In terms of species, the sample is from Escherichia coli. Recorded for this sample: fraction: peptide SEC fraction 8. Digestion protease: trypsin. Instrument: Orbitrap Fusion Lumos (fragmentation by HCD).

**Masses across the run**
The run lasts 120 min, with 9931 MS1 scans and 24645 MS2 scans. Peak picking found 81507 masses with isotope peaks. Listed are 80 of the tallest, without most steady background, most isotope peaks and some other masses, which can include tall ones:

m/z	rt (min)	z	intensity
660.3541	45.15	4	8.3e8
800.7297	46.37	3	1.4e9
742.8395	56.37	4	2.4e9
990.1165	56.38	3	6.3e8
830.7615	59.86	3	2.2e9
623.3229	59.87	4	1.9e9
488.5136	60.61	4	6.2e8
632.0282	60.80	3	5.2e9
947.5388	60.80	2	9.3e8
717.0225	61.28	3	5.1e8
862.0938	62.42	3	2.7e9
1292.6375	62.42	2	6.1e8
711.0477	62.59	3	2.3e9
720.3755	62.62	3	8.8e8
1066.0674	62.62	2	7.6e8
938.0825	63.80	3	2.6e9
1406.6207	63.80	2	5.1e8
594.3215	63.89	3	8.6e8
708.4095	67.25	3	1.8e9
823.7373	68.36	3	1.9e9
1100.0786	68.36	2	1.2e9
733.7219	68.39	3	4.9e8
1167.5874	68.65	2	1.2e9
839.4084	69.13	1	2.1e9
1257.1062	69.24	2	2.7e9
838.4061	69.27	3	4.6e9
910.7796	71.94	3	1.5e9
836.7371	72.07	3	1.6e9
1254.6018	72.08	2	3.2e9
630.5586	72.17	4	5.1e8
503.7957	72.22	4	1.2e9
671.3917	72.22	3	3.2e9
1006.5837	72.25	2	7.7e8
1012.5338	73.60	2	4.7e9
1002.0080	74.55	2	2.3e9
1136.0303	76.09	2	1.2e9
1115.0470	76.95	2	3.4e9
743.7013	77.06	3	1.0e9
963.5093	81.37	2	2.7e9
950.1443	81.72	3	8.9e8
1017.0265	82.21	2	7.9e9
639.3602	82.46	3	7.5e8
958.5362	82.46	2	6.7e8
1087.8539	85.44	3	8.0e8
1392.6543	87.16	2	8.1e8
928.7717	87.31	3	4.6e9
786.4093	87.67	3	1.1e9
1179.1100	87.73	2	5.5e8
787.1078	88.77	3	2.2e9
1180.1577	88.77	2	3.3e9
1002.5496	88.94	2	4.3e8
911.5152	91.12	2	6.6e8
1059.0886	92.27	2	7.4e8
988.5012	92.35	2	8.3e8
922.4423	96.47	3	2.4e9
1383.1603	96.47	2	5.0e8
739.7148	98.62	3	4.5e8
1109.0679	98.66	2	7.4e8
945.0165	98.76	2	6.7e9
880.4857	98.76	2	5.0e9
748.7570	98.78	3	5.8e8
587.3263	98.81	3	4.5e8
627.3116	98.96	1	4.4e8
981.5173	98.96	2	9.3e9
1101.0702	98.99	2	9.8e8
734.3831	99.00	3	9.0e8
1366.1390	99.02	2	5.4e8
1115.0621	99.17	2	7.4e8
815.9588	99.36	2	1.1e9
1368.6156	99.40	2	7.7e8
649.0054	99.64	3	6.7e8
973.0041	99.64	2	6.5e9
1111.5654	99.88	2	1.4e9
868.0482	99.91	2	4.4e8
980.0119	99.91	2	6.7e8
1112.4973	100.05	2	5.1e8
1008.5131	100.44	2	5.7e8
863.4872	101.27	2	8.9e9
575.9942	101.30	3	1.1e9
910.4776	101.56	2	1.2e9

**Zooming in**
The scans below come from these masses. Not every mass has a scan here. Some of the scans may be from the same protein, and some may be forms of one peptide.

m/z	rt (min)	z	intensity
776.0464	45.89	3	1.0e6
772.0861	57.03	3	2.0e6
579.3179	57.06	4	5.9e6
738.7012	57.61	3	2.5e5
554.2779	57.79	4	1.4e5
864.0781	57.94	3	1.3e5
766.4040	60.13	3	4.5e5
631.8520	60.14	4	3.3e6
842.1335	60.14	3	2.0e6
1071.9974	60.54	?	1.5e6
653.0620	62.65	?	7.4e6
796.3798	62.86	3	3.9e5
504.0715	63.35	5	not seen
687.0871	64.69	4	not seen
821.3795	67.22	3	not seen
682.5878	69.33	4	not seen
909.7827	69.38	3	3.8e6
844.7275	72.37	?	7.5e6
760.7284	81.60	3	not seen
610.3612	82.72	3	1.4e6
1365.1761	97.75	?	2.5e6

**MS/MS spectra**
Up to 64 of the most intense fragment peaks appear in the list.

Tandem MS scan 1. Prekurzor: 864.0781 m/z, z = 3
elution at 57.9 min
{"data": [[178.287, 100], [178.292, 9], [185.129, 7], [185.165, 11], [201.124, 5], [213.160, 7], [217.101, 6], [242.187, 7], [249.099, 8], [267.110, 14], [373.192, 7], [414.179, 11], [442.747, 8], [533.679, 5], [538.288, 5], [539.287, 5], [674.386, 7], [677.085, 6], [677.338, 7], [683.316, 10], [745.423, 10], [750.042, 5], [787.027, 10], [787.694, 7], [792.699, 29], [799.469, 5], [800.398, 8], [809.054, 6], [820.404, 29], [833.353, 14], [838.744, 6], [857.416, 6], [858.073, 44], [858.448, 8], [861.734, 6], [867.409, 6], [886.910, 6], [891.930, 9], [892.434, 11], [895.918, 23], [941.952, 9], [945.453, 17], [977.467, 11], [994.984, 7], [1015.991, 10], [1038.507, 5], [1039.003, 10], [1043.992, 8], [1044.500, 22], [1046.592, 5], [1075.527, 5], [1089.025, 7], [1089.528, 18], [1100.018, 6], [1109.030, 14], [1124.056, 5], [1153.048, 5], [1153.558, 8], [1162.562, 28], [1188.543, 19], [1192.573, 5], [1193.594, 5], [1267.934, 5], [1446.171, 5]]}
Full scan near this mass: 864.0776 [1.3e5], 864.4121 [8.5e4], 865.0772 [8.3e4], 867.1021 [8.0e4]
Likeliest peptide: EHFTSVVGADQDDAEMLAEELRK [very likely]
From: Catabolite repressor/activator (cra, P0ACP3)
Marked peaks: 858.073 (precursor-18(3+)); 1162.562 (y21(2+)); 895.918 (y16(2+)); 945.453 (y17(2+)); 267.110 (b2); 414.179 (b3); 1039.003 (y19(2+) 13C); 745.423 (y6); 683.316 (b6-18); 800.398 (b7); 1153.558 (y21-18(2+)); 249.099 (b2-18); 994.984 (y18(2+)); 1089.025 (y20(2+)); 674.386 (y5); 886.910 (y16-18(2+)); 857.416 (b8); 867.409 (y15(2+)); 1038.507 (y19(2+))

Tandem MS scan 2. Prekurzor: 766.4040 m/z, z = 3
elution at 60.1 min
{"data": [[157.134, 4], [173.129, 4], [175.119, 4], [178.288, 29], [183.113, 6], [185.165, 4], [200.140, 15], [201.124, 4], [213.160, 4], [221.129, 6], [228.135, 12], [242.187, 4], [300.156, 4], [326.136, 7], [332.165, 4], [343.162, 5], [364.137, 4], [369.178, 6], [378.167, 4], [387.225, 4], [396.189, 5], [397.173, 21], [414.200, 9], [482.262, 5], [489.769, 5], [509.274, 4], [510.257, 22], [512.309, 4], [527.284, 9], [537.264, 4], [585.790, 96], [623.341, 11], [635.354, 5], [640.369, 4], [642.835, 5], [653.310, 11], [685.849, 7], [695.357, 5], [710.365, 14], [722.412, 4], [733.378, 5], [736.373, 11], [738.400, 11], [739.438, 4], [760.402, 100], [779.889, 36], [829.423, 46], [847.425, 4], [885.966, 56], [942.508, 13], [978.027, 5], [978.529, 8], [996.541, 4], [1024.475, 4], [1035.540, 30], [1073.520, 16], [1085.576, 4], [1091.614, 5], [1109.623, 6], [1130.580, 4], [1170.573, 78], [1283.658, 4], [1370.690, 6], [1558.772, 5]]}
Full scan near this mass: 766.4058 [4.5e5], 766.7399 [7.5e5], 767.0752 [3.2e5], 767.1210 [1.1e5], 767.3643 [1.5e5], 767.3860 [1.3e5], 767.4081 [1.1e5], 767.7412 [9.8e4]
Likeliest peptide: QVDAIIVSTSLPPEHPFYQR [near certain]
From: Catabolite repressor/activator (cra, P0ACP3)
Marked peaks: 760.402 (precursor-18(3+)); 585.790 (y9(2+)); 1170.573 (y9); 885.966 (y15(2+)); 829.423 (y14(2+)); 779.889 (y13(2+)); 1035.540 (y18(2+)); 510.257 (b5-17); 397.173 (b4-17); 1073.520 (y8); 200.140 (a2); 710.365 (y5); 942.508 (y16(2+)); 228.135 (b2); 623.341 (b6-17); 736.373 (y12(2+)); 527.284 (b5); 414.200 (b4); 978.529 (y17(2+) 13C); 326.136 (b3-17); 685.849 (y11(2+)); 1109.623 (b11-18); 183.113 (internal SL-18); 1370.690 (y11); 343.162 (b3); 978.027 (y17(2+)); 396.189 (b4-18); 1558.772 (y13); 640.369 (b6); 847.425 (y6); 201.124 (internal SL); 173.129 (internal SL-28); 1283.658 (y10); 213.160 (internal IV); 722.412 (b7-17); 996.541 (b10-18); 509.274 (b5-18); 537.264 (y8(2+)); 175.119 (y1); 300.156 (internal DAI); 185.165 (internal IV-28); 739.438 (b7)

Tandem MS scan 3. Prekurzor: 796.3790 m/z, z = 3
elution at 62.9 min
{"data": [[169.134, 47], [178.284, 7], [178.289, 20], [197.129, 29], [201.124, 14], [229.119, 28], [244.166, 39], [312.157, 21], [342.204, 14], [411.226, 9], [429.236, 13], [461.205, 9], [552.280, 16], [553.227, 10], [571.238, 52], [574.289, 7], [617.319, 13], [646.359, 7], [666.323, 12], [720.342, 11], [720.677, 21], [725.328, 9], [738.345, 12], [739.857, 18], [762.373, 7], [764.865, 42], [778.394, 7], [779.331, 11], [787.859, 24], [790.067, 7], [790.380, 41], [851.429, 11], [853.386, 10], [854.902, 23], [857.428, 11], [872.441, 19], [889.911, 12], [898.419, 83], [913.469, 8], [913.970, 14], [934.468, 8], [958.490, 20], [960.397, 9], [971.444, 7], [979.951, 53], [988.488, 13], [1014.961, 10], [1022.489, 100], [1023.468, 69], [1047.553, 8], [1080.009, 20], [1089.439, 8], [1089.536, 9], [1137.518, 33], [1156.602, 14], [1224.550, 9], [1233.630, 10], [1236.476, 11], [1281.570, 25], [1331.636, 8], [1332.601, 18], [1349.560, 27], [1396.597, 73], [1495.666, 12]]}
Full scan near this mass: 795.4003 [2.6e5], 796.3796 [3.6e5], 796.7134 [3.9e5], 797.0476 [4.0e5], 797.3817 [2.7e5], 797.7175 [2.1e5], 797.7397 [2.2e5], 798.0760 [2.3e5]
Likeliest peptide: LDLSYSETFNQTHLADAYE[Methyl]R [likely]
From: Glucose-6-phosphate 1-dehydrogenase (zwf, P0AC53), if the peptide is right
Marked peaks: 898.419 (y15(2+)); 1023.468 (y17(2+)); 979.951 (y16(2+)); 790.380 (y13(2+)); 1137.518 (y19(2+)); 229.119 (b2); 1281.570 (b11-17); 854.902 (y14(2+)); 720.677 (y18(3+) 13C); 1080.009 (y18(2+)); 739.857 (y12(2+)); 552.280 (y4); 201.124 (a2); 342.204 (b3); 988.488 (y8); 429.236 (b4); 666.323 (y11(2+)); 738.345 (y6); 889.911 (y15-17(2+)); 851.429 (y7); 720.342 (y18(3+)); 1014.961 (y17-17(2+)); 411.226 (b4-18); 1089.536 (y9); 1331.636 (y11); 574.289 (b5-18)

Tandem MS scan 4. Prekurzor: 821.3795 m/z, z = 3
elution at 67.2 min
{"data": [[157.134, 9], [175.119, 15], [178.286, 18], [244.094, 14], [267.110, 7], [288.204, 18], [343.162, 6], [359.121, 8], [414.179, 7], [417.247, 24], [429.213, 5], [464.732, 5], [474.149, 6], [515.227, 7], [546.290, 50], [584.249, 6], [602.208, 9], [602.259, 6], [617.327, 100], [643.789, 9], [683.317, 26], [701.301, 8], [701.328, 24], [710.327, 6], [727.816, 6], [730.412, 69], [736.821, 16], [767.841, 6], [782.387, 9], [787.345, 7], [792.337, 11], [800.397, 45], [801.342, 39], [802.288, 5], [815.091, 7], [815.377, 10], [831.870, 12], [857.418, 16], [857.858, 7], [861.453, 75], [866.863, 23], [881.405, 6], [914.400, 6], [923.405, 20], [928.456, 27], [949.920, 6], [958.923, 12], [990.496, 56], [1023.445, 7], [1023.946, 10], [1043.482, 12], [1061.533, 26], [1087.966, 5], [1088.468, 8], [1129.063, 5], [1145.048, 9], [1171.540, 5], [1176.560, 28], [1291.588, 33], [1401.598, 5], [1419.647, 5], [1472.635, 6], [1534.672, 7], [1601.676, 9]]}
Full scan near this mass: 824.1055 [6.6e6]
Relative to scan 1, this peptide measures about 128.10 Da lighter. Recurring here: that scan's b2, b3, b7 and b8. Moved by the same mass, divided by the ion's charge: that scan's y5 to 546.290 (y4 here), y6 to 617.327 (y5 here), y16(2+) to 831.870 (y15(2+) here), y17(2+) to 881.405 (y16(2+) here).
Likeliest peptide: EHFTSVVGADQDDAEMLAEELR [very likely] / HEFTSVVGADQDDAEMLAEELR [long shot]
The peaks leave doubt about the order of one residue pair.
From: Catabolite repressor/activator (cra, P0ACP3)
Marked peaks (first sequence): 617.327 (y5); 861.453 (y7); 730.412 (y6); 990.496 (y8); 546.290 (y4); 800.397 (b7); 801.342 (b15(2+)); 1291.588 (y11); 1176.560 (y10); 928.456 (b9); 1061.533 (y9); 683.317 (b6-18); 417.247 (y3); 701.328 (b6); 866.863 (b16(2+)); 923.405 (b17(2+)); 288.204 (y2); 736.821 (b14(2+)); 857.418 (b8); 175.119 (y1); 244.094 (internal DQ); 831.870 (y15(2+)); 958.923 (b18(2+)); 1043.482 (b10); 792.337 (b15-18(2+)); 1023.946 (b19(2+) 13C); 815.377 (precursor-18(3+)); 643.789 (b12(2+)); 1601.676 (b15); 782.387 (b7-18); 701.301 (b13(2+)); 1088.468 (b20(2+) 13C); 359.121 (internal DQD); 1534.672 (y13); 1023.445 (b19(2+)); 515.227 (b4); 857.858 (b16-18(2+)); 414.179 (b3); 267.110 (b2); 949.920 (b18-18(2+)); 602.259 (b5); 727.816 (b14-18(2+)); 710.327 (y12(2+)); 584.249 (b5-18); 881.405 (y16(2+)); 474.149 (internal DQDD); 1472.635 (b14); 343.162 (internal VGAD); 914.400 (b17-18(2+)); 767.841 (y13(2+)); 1419.647 (y12); 1087.966 (b20(2+)); 429.213 (b8(2+)); 464.732 (b9(2+)); 1401.598 (b13); 1171.540 (b11)

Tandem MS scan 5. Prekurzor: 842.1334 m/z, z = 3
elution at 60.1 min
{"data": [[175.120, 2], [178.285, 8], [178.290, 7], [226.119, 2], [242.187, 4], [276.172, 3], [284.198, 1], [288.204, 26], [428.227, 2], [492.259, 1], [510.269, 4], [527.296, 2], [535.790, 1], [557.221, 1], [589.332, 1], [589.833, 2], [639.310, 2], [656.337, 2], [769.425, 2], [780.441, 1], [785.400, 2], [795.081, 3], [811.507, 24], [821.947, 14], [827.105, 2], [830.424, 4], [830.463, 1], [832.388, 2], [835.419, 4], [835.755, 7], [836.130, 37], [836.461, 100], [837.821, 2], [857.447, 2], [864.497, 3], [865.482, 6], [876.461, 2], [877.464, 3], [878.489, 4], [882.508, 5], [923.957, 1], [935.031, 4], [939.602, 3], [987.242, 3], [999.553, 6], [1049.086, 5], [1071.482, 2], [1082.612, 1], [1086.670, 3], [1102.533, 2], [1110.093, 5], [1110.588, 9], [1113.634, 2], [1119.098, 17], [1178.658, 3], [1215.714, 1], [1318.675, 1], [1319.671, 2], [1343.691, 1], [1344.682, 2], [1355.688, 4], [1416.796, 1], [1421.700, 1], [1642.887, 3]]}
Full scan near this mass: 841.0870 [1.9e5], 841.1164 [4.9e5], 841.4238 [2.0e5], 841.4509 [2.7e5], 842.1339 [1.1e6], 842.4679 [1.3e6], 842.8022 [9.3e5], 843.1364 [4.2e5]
Likeliest peptide: QGNKVELLPENSEFKPIVVDLR [near certain]
From: LexA repressor (lexA, P0A7C4)
Marked peaks: 836.461 (precursor-17(3+)); 836.130 (precursor-18(3+)); 288.204 (y2); 811.507 (y7); 1119.098 (b20(2+)); 821.947 (y14(2+)); 1110.588 (b20-17(2+)); 999.553 (y17(2+)); 865.482 (b8-17); 1049.086 (y18(2+)); 882.508 (b8); 1110.093 (b20-18(2+)); 878.489 (y15(2+)); 935.031 (y16(2+)); 510.269 (b5-17); 1086.670 (y9); 1642.887 (y14); 939.602 (y8); 864.497 (b8-18); 276.172 (internal FK); 639.310 (b6-17); 857.447 (b15(2+)); 175.120 (y1); 656.337 (b6); 527.296 (b5); 428.227 (b4); 769.425 (b7); 780.441 (y20(3+)); 557.221 (internal PENSE); 1421.700 (b13-17); 1215.714 (y10); 1416.796 (y12)

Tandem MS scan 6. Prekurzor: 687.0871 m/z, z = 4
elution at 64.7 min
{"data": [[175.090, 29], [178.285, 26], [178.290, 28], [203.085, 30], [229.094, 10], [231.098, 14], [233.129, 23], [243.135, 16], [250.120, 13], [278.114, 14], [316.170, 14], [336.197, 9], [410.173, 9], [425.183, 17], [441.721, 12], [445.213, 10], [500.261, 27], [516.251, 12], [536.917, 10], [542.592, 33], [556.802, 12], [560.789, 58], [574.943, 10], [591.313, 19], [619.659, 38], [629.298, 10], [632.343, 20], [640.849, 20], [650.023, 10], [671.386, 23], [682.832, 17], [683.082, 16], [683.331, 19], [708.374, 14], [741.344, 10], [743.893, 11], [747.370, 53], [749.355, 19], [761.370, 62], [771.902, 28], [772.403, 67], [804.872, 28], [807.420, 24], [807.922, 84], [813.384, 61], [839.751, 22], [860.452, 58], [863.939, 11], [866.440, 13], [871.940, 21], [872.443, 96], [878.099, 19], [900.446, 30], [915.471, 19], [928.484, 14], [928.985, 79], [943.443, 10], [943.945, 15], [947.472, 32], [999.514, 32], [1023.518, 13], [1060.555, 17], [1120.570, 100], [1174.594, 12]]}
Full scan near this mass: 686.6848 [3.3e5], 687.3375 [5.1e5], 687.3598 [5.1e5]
Likeliest peptide: NNDTVHDFTKDPIQPYIDGE[Methyl]WVK [long shot]
From: Cytosol non-specific dipeptidase (pepD, P15288), if the peptide is right
Marked peaks: 1120.570 (y9); 813.384 (b14(2+)); 860.452 (y7); 560.789 (y9(2+)); 747.370 (y6); 542.592 (b14(3+)); 804.872 (b14-17(2+)); 839.751 (y21(3+)); 632.343 (y5); 749.355 (b13(2+)); 683.331 (precursor-17(4+) 13C2); 682.832 (precursor-17(4+)); 683.082 (precursor-17(4+) 13C); 943.945 (b16(2+) 13C); 1023.518 (y8); 629.298 (b16(3+)); 943.443 (b16(2+)); 229.094 (b2); 574.943 (b15(3+))

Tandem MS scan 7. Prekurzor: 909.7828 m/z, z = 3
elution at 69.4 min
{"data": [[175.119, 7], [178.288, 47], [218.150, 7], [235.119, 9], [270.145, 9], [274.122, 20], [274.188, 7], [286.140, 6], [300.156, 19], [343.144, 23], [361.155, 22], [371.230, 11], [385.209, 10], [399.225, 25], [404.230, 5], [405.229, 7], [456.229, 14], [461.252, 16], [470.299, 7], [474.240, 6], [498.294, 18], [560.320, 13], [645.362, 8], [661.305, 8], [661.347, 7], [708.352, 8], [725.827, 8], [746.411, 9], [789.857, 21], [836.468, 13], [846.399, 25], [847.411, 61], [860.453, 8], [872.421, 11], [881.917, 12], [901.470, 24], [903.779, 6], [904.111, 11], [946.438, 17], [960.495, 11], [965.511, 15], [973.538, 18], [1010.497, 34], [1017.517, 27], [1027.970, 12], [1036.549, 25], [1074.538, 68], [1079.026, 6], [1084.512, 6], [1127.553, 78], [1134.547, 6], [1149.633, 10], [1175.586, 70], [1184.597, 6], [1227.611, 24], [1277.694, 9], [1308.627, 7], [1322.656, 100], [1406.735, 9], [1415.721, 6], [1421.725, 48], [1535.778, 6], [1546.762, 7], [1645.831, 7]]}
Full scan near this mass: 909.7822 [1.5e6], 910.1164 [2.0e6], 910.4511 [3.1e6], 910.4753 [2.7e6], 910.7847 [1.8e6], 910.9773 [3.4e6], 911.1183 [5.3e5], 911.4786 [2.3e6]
Likeliest peptide: IC[Carbamidomethyl]SIPHPSYHEEQLAEYIVGWAK [near certain]
From: Cytosol non-specific dipeptidase (pepD, P15288)
Marked peaks: 1127.553 (y19(2+)); 1175.586 (y20-17(2+)); 1010.497 (y17(2+)); 1036.549 (y9); 846.399 (b14(2+)); 1227.611 (y21(2+)); 343.144 (b3-18); 361.155 (b3); 789.857 (b13(2+)); 274.122 (b2); 946.438 (b16(2+)); 461.252 (y4); 965.511 (y8); 456.229 (b4-18); 560.320 (y5); 836.468 (y7); 881.917 (b15(2+)); 1027.970 (b17(2+)); 904.111 (precursor-17(3+)); 1149.633 (y10); 235.119 (internal PH); 1406.735 (y12); 1277.694 (y11); 725.827 (b12(2+)); 661.305 (b11(2+)); 708.352 (b6); 218.150 (y2); 1084.512 (b18(2+)); 474.240 (b4); 1079.026 (y18(2+)); 1535.778 (y13); 903.779 (precursor-18(3+)); 404.230 (y3)

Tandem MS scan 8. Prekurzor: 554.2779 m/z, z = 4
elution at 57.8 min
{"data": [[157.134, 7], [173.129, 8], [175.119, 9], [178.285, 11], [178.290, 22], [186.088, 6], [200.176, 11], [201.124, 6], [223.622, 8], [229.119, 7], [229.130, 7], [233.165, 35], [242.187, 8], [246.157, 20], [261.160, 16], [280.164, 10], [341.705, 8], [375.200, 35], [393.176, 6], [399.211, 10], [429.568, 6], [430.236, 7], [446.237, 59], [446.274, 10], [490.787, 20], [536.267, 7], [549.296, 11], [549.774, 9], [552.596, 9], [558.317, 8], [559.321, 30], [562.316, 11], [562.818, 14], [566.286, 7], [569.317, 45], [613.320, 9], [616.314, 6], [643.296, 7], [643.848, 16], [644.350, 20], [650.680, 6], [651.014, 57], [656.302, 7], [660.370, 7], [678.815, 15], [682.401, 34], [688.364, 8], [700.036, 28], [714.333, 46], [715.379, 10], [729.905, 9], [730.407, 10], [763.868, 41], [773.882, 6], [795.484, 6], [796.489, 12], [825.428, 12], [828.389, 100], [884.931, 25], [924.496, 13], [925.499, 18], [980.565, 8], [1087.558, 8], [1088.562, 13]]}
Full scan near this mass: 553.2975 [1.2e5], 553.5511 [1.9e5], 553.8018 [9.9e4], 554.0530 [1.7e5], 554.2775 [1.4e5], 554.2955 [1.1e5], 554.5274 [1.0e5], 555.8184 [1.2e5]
Likeliest peptide: TGRPDEESYLHAAVELAEAR [near certain]
From: DNA polymerase III subunit alpha (dnaE, Q8X8X5)
Marked peaks: 828.389 (b15(2+)); 446.237 (y4); 714.333 (b13(2+)); 763.868 (b14(2+)); 375.200 (y3); 559.321 (y5); 884.931 (b16(2+)); 246.157 (y2); 678.815 (b12(2+)); 715.379 (y13(2+)); 280.164 (y5(2+)); 175.119 (y1); 552.596 (b15(3+)); 549.774 (precursor-18(4+)); 223.622 (y4(2+)); 688.364 (y6); 643.296 (b11(2+)); 656.302 (b6); 229.130 (y2-17); 229.119 (internal VE); 393.176 (b7(2+)); 201.124 (internal VE-28)

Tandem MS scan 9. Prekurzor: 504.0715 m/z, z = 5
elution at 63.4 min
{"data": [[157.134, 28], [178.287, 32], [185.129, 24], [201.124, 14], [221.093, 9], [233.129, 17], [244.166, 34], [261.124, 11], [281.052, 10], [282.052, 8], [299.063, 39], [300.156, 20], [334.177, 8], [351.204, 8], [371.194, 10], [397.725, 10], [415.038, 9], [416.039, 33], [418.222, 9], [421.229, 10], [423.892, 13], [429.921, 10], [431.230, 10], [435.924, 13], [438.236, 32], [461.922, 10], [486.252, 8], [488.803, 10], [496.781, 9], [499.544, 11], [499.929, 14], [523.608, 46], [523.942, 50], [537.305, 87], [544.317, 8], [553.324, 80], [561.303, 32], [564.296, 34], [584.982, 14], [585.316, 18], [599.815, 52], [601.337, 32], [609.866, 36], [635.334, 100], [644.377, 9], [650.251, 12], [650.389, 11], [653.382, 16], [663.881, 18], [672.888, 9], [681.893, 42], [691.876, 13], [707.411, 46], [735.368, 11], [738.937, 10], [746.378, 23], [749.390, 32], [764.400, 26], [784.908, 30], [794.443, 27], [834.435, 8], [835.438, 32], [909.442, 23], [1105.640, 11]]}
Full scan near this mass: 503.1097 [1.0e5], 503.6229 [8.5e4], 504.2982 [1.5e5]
Likeliest peptide: YGLPIGYALADIAAGVHVHAHNTR [near certain]
From: Altronate dehydratase (uxaA, P42604)
Marked peaks: 635.334 (y12(2+)); 599.815 (y11(2+)); 523.942 (y15(3+) 13C); 523.608 (y15(3+)); 564.296 (y10(2+)); 749.390 (y14(2+)); 835.438 (b8); 561.303 (y16(3+)); 601.337 (b6); 784.908 (y15(2+)); 764.400 (b7); 300.156 (internal LAD); 585.316 (y17(3+) 13C); 499.929 (y14(3+)); 584.982 (y17(3+)); 423.892 (y12(3+)); 691.876 (y13(2+)); 735.368 (y6); 371.194 (internal ALAD); 431.230 (b4); 221.093 (b2); 834.435 (y7); 544.317 (b5); 334.177 (b3); 486.252 (y8(2+))

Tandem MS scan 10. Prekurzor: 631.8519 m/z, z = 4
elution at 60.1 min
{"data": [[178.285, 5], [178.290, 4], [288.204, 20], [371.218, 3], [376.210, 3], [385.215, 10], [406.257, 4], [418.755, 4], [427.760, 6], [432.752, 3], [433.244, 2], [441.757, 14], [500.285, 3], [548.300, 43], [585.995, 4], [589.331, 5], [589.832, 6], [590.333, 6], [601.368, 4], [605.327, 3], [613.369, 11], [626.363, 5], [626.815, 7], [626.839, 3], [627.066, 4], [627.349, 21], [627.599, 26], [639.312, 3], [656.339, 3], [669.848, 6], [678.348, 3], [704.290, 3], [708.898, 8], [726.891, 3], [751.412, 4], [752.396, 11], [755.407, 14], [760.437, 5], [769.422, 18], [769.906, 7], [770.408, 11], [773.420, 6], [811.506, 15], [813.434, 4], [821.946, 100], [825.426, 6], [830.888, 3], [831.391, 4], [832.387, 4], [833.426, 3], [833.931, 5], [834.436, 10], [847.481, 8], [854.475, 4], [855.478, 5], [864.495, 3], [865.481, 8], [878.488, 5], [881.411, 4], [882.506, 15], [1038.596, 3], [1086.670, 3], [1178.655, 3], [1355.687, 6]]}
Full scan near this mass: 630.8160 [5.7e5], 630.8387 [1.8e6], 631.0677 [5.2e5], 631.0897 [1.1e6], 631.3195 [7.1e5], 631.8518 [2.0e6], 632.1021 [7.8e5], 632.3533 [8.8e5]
The same neutral mass as scan 5, at another charge and at about the same time. Recurring here: that scan's b6, b7, b8, y2, y7, y9, y14(2+) and y15(2+).
Likeliest peptide: QGNKVELLPENSEFKPIVVDLR [very likely]
From: LexA repressor (lexA, P0A7C4)
Marked peaks: 821.946 (y14(2+)); 548.300 (y14(3+)); 627.599 (precursor-17(4+)); 627.349 (precursor-18(4+)); 288.204 (y2); 769.422 (b7); 811.506 (y7); 882.506 (b8); 441.757 (b8(2+)); 752.396 (b7-17); 385.215 (b7(2+)); 708.898 (y12(2+)); 865.481 (b8-17); 773.420 (y13(2+)); 878.488 (y15(2+)); 406.257 (y7(2+)); 813.434 (y14-17(2+)); 585.995 (y15(3+)); 601.368 (y5); 751.412 (b7-18); 864.495 (b8-18); 432.752 (b8-18(2+)); 656.339 (b6); 639.312 (b6-17); 1086.670 (y9); 376.210 (b7-18(2+)); 704.290 (internal PENSEF); 433.244 (b8-17(2+))

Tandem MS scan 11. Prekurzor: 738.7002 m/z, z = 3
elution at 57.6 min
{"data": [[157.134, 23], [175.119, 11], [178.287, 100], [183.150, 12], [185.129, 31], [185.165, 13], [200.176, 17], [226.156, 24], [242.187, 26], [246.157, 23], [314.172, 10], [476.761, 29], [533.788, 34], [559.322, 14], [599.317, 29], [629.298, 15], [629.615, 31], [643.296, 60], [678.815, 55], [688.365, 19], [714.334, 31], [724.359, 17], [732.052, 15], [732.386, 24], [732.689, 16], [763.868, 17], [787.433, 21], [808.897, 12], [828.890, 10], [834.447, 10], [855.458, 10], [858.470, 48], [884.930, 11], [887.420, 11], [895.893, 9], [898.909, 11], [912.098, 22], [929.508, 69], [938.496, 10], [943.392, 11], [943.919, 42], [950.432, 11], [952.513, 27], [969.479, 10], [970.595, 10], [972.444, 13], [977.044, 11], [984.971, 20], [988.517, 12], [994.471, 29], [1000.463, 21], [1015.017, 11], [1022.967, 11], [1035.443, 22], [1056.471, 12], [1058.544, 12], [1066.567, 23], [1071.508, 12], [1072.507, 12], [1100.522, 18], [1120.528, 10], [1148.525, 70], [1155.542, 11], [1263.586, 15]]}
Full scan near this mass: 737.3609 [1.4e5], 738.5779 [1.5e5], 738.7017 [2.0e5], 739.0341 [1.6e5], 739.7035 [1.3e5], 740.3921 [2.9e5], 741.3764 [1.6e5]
Same neutral mass as scan 8, in a different charge state and at about the same time. Shared peaks include that scan's b12(2+), b13(2+), b14(2+), b16(2+), y1, y2, y5 and y6.
Likeliest peptide: TGRPDEESYLHAAVELAEAR [near certain]
From: DNA polymerase III subunit alpha (dnaE, Q8X8X5)
Marked peaks: 1148.525 (b10); 929.508 (y9); 643.296 (b11(2+)); 678.815 (b12(2+)); 858.470 (y8); 533.788 (y10(2+)); 185.129 (internal LA); 714.334 (b13(2+)); 157.134 (internal LA-28); 246.157 (y2); 1066.567 (y10); 1035.443 (b9); 787.433 (y7); 984.971 (b18(2+)); 688.365 (y6); 763.868 (b14(2+)); 732.689 (precursor-18(3+)); 559.322 (y5); 884.930 (b16(2+)); 175.119 (y1); 1120.528 (a10); 314.172 (internal ELA)

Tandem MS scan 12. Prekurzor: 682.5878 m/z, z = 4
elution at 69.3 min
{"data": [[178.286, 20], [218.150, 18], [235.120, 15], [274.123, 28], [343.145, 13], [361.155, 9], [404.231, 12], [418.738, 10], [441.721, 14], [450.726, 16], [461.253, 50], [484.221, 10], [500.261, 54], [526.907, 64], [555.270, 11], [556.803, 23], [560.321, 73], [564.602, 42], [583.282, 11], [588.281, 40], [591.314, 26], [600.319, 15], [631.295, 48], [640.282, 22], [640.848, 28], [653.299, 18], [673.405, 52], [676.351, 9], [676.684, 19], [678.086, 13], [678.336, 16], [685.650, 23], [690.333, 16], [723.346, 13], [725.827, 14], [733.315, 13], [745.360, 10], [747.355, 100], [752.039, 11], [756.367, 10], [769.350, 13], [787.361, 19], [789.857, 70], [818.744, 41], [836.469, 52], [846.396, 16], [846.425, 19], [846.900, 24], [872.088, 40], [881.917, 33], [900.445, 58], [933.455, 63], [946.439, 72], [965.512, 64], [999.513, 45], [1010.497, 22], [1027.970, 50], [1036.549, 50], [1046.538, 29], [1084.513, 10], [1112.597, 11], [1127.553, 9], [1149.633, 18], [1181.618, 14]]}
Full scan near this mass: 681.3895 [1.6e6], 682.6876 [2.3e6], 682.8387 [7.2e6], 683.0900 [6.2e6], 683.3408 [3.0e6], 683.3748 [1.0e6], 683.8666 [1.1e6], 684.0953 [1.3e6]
The same neutral mass as scan 7, in a different charge state and at about the same time. Recurring here: scan 7's y4, y5, y7, y8, y9, y10, y17(2+) and y19(2+).
Likeliest peptide: IC[Carbamidomethyl]SIPHPSYHEEQLAEYIVGWAK [near certain]
From: Cytosol non-specific dipeptidase (pepD, P15288)
Marked peaks: 560.321 (y5); 946.439 (b16(2+)); 789.857 (b13(2+)); 965.512 (y8); 526.907 (b13(3+)); 836.469 (y7); 673.405 (y6); 461.253 (y4); 1036.549 (y9); 1027.970 (b17(2+)); 631.295 (b16(3+)); 564.602 (b14(3+)); 818.744 (y21(3+)); 588.281 (b15(3+)); 872.088 (y22(3+)); 881.917 (b15(2+)); 274.123 (b2); 846.900 (b14(2+) 13C); 685.650 (b17(3+)); 1010.497 (y17(2+)); 218.150 (y2); 1149.633 (y10); 678.336 (precursor-17(4+)); 846.396 (b14(2+)); 235.120 (internal PH); 725.827 (b12(2+)); 723.346 (b18(3+)); 343.145 (b3-18); 678.086 (precursor-18(4+)); 404.231 (y3); 752.039 (y19(3+)); 756.367 (b19(3+)); 418.738 (y7(2+)); 1084.513 (b18(2+)); 484.221 (b12(3+)); 1127.553 (y19(2+)); 361.155 (b3)
Another precursor seems to contribute: DRVEDATLVLSVGDEVEAK (3+), giving 690.333 (y6); 747.355 (y7); 787.361 (b7); 846.425 (y8); 900.445 (b8); 933.455 (y9); 999.513 (b9); 1046.538 (y10); 1112.597 (b10)

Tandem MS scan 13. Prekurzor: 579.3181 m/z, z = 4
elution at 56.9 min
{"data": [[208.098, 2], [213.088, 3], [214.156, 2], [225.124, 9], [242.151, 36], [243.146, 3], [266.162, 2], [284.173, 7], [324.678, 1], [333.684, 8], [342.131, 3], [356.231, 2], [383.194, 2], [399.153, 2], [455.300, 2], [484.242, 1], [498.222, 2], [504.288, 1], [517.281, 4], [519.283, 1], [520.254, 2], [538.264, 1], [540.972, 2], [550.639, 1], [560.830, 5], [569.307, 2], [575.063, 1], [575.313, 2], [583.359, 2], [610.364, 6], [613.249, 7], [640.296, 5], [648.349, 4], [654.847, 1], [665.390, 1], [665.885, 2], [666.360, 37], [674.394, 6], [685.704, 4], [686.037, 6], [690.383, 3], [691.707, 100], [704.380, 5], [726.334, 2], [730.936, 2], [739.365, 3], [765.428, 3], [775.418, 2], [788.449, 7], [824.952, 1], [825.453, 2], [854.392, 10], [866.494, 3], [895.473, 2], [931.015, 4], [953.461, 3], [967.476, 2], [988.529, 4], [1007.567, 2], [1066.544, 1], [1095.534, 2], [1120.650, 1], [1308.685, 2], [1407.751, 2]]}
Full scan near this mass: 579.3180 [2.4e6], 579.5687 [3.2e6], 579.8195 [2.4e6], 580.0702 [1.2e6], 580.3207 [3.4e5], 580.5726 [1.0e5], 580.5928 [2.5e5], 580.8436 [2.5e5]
Likeliest peptide: LQPDEGVDIQVLNKVPGLDHK [near certain]
From: Glucose-6-phosphate 1-dehydrogenase (zwf, P0AC53)
Marked peaks: 691.707 (y19(3+)); 666.360 (y6); 242.151 (b2); 854.392 (b8); 225.124 (b2-17); 333.684 (y6(2+)); 284.173 (y2); 613.249 (internal PDEGVD); 788.449 (y14(2+)); 674.394 (y12(2+)); 610.364 (y11(2+)); 560.830 (y10(2+)); 640.296 (b6); 988.529 (y18(2+)); 931.015 (y17(2+)); 648.349 (y6-18); 213.088 (internal PD); 866.494 (y16(2+)); 243.146 (internal NK); 765.428 (y7); 739.365 (b7); 342.131 (internal PDE); 730.936 (y13(2+)); 569.307 (y5); 455.300 (internal VLNK); 1007.567 (y9); 665.885 (y12-17(2+)); 498.222 (internal PDEGV); 967.476 (b9); 383.194 (internal PGLD); 575.313 (precursor-17(4+) 13C); 775.418 (b14(2+)); 399.153 (internal PDEG); 356.231 (internal LNK); 266.162 (y2-18); 214.156 (a2); 825.453 (b15(2+) 13C); 520.254 (internal PGLDH); 1095.534 (b10); 575.063 (precursor-17(4+)); 324.678 (y6-18(2+)); 824.952 (b15(2+)); 1120.650 (y10); 504.288 (y9(2+)); 665.390 (y12-18(2+))

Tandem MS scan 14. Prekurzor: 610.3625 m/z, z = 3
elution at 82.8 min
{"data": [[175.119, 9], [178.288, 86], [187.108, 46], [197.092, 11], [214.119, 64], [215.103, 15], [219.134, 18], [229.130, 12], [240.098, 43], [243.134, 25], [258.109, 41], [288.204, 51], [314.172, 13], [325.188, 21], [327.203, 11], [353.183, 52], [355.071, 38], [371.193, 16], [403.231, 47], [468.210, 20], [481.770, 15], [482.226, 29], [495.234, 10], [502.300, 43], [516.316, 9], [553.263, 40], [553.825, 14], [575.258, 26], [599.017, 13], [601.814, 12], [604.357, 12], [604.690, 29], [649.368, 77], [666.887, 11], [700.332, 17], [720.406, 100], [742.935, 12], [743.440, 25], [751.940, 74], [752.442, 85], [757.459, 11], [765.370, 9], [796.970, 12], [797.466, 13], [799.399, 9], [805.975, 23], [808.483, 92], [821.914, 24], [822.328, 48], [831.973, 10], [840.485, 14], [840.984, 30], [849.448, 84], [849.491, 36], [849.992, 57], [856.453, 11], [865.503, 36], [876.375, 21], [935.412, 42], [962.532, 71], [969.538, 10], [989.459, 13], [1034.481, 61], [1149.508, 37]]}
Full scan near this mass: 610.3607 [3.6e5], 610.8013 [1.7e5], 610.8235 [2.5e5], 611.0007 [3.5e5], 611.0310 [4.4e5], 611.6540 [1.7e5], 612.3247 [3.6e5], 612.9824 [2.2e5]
Likeliest peptide: VNIGLLHLLLQHTSASL [near certain]
From: UPF0047 protein YjbQ (yjbQ, P0AF49)
Marked peaks: 808.483 (y15(2+)); 752.442 (y14(2+) 13C); 751.940 (y14(2+)); 214.119 (b2); 849.992 (b16(2+) 13C); 849.491 (b16(2+)); 865.503 (y16(2+)); 840.984 (b16-17(2+)); 604.690 (precursor-17(3+)); 805.975 (b15(2+)); 219.134 (y2); 840.485 (b16-18(2+)); 797.466 (b15-17(2+)); 796.970 (b15-18(2+)); 742.935 (y14-18(2+)); 604.357 (precursor-18(3+)); 666.887 (y12(2+)); 327.203 (b3); 197.092 (b2-17); 856.453 (y8); 969.538 (y9)

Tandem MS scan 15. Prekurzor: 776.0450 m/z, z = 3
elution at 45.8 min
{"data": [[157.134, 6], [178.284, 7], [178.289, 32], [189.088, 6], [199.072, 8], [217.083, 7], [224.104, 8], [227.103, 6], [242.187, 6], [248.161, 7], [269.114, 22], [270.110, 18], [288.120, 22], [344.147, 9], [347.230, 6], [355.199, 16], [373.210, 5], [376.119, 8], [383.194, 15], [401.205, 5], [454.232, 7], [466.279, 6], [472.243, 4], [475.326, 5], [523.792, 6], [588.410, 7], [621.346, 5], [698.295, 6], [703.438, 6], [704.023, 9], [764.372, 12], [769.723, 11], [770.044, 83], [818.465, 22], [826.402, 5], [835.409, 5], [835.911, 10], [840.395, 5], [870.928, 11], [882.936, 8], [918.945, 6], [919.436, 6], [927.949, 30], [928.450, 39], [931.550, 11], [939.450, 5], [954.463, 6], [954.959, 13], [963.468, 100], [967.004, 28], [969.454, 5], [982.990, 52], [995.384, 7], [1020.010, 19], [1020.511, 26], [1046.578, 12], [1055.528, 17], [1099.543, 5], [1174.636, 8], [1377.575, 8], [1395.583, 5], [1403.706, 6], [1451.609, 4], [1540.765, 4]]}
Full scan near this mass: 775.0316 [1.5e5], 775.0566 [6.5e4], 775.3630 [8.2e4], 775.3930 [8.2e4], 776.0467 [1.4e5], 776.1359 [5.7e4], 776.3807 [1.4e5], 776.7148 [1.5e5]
Likeliest peptide: ESAIANAEHNDGADIDDLKVTK [near certain]
From: Large ribosomal subunit protein uL22 (rplV, P61177)
Marked peaks: 963.468 (y18(2+)); 770.044 (precursor-18(3+)); 928.450 (y17(2+) 13C); 927.949 (y17(2+)); 1020.511 (y19(2+) 13C); 818.465 (y7); 288.120 (b3); 1020.010 (y19(2+)); 270.110 (b3-18); 1055.528 (y20(2+)); 383.194 (b4-18); 954.959 (y18-17(2+)); 1046.578 (y9); 931.550 (y8); 870.928 (y16(2+)); 835.911 (y15(2+) 13C); 344.147 (internal DID); 704.023 (y20(3+)); 1174.636 (y11); 199.072 (b2-18); 1377.575 (b14-18); 588.410 (y5); 454.232 (b5-18); 248.161 (y2); 217.083 (b2); 242.187 (internal LK); 703.438 (y6); 1403.706 (y13); 466.279 (y8(2+)); 954.463 (y18-18(2+)); 347.230 (y3); 698.295 (b14(2+)); 919.436 (y17-17(2+)); 189.088 (a2); 523.792 (y9(2+)); 918.945 (y17-18(2+)); 475.326 (y4); 826.402 (y15-18(2+)); 835.409 (y15(2+)); 401.205 (b4); 1395.583 (b14); 373.210 (a4); 1540.765 (y14); 472.243 (b5)

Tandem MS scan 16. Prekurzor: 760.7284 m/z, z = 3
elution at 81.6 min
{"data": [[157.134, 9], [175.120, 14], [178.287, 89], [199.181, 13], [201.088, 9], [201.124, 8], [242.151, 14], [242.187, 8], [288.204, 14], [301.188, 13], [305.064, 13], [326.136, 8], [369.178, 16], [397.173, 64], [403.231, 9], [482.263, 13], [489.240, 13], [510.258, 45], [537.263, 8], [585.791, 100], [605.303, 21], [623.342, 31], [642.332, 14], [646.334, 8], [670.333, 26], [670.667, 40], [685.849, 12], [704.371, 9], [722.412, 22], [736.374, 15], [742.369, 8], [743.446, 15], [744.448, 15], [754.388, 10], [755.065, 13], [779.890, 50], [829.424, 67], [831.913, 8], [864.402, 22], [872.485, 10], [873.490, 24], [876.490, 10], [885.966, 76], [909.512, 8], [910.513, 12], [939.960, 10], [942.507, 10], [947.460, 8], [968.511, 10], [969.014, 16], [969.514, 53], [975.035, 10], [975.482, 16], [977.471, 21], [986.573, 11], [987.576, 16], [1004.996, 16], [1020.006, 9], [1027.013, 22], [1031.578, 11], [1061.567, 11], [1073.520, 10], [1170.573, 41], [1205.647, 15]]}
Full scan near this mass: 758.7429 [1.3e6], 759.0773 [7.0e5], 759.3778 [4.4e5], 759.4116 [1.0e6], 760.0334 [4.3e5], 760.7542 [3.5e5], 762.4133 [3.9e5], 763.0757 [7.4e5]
Compared with scan 2, the neutral mass is about 17.03 Da lighter. Shared peaks include that scan's y9, y9(2+), y11(2+), y12(2+), y13(2+), y14(2+), y15(2+) and y16(2+). Shifted by that mass: that scan's b3 to 326.136, b4 to 397.173, b5 to 510.258, b6 to 623.342, b7 to 722.412.
Likeliest peptide: [Gln->pyro-Glu]-QVDAIIVSTSLPPEHPFYQR [near certain]
From: Catabolite repressor/activator (cra, P0ACP3)
Marked peaks: 585.791 (y9(2+)); 885.966 (y15(2+)); 829.424 (y14(2+)); 397.173 (b4); 969.514 (y17-17(2+)); 779.890 (y13(2+)); 510.258 (b5); 1170.573 (y9); 623.342 (b6); 722.412 (b7); 969.014 (y17-18(2+)); 369.178 (a4); 736.374 (y12(2+)); 175.120 (y1); 642.332 (y10(2+)); 482.263 (a5); 685.849 (y11(2+)); 942.507 (y16(2+)); 1073.520 (y8); 326.136 (b3); 201.124 (internal SL); 537.263 (y8(2+))

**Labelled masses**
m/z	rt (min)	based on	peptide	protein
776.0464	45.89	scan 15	ESAIANAEHNDGADIDDLKVTK	rplV
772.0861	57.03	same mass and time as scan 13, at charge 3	LQPDEGVDIQVLNKVPGLDHK	zwf
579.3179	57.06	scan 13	LQPDEGVDIQVLNKVPGLDHK	zwf
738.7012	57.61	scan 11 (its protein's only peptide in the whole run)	TGRPDEESYLHAAVELAEAR	dnaE (rests on one peptide)
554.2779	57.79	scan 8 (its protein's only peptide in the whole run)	TGRPDEESYLHAAVELAEAR	dnaE (rests on one peptide)
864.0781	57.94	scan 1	EHFTSVVGADQDDAEMLAEELRK	cra
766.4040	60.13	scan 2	QVDAIIVSTSLPPEHPFYQR	cra
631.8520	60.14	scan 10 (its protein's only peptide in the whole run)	QGNKVELLPENSEFKPIVVDLR	lexA (rests on one peptide)
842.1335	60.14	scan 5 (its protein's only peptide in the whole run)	QGNKVELLPENSEFKPIVVDLR	lexA (rests on one peptide)
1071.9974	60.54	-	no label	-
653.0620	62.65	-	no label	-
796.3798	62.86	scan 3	LDLSYSETFNQTHLADAYE[Methyl]R (uncertain)	zwf, if the peptide is right
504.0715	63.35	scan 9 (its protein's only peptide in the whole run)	YGLPIGYALADIAAGVHVHAHNTR	uxaA (rests on one peptide)
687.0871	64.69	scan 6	NNDTVHDFTKDPIQPYIDGE[Methyl]WVK (only a guess)	pepD, if the peptide is right
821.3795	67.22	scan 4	EHFTSVVGADQDDAEMLAEELR	cra
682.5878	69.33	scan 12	IC[Carbamidomethyl]SIPHPSYHEEQLAEYIVGWAK	pepD
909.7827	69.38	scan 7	IC[Carbamidomethyl]SIPHPSYHEEQLAEYIVGWAK	pepD
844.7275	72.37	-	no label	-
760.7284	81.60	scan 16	[Gln->pyro-Glu]-QVDAIIVSTSLPPEHPFYQR	cra
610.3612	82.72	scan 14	VNIGLLHLLLQHTSASL	yjbQ
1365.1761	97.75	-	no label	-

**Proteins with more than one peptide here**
- Scans 1, 2, 4 and 16: 3 peptides of Catabolite repressor/activator (cra, P0ACP3). These scans cover residues 117-136 and 154-176 of its 334 residues.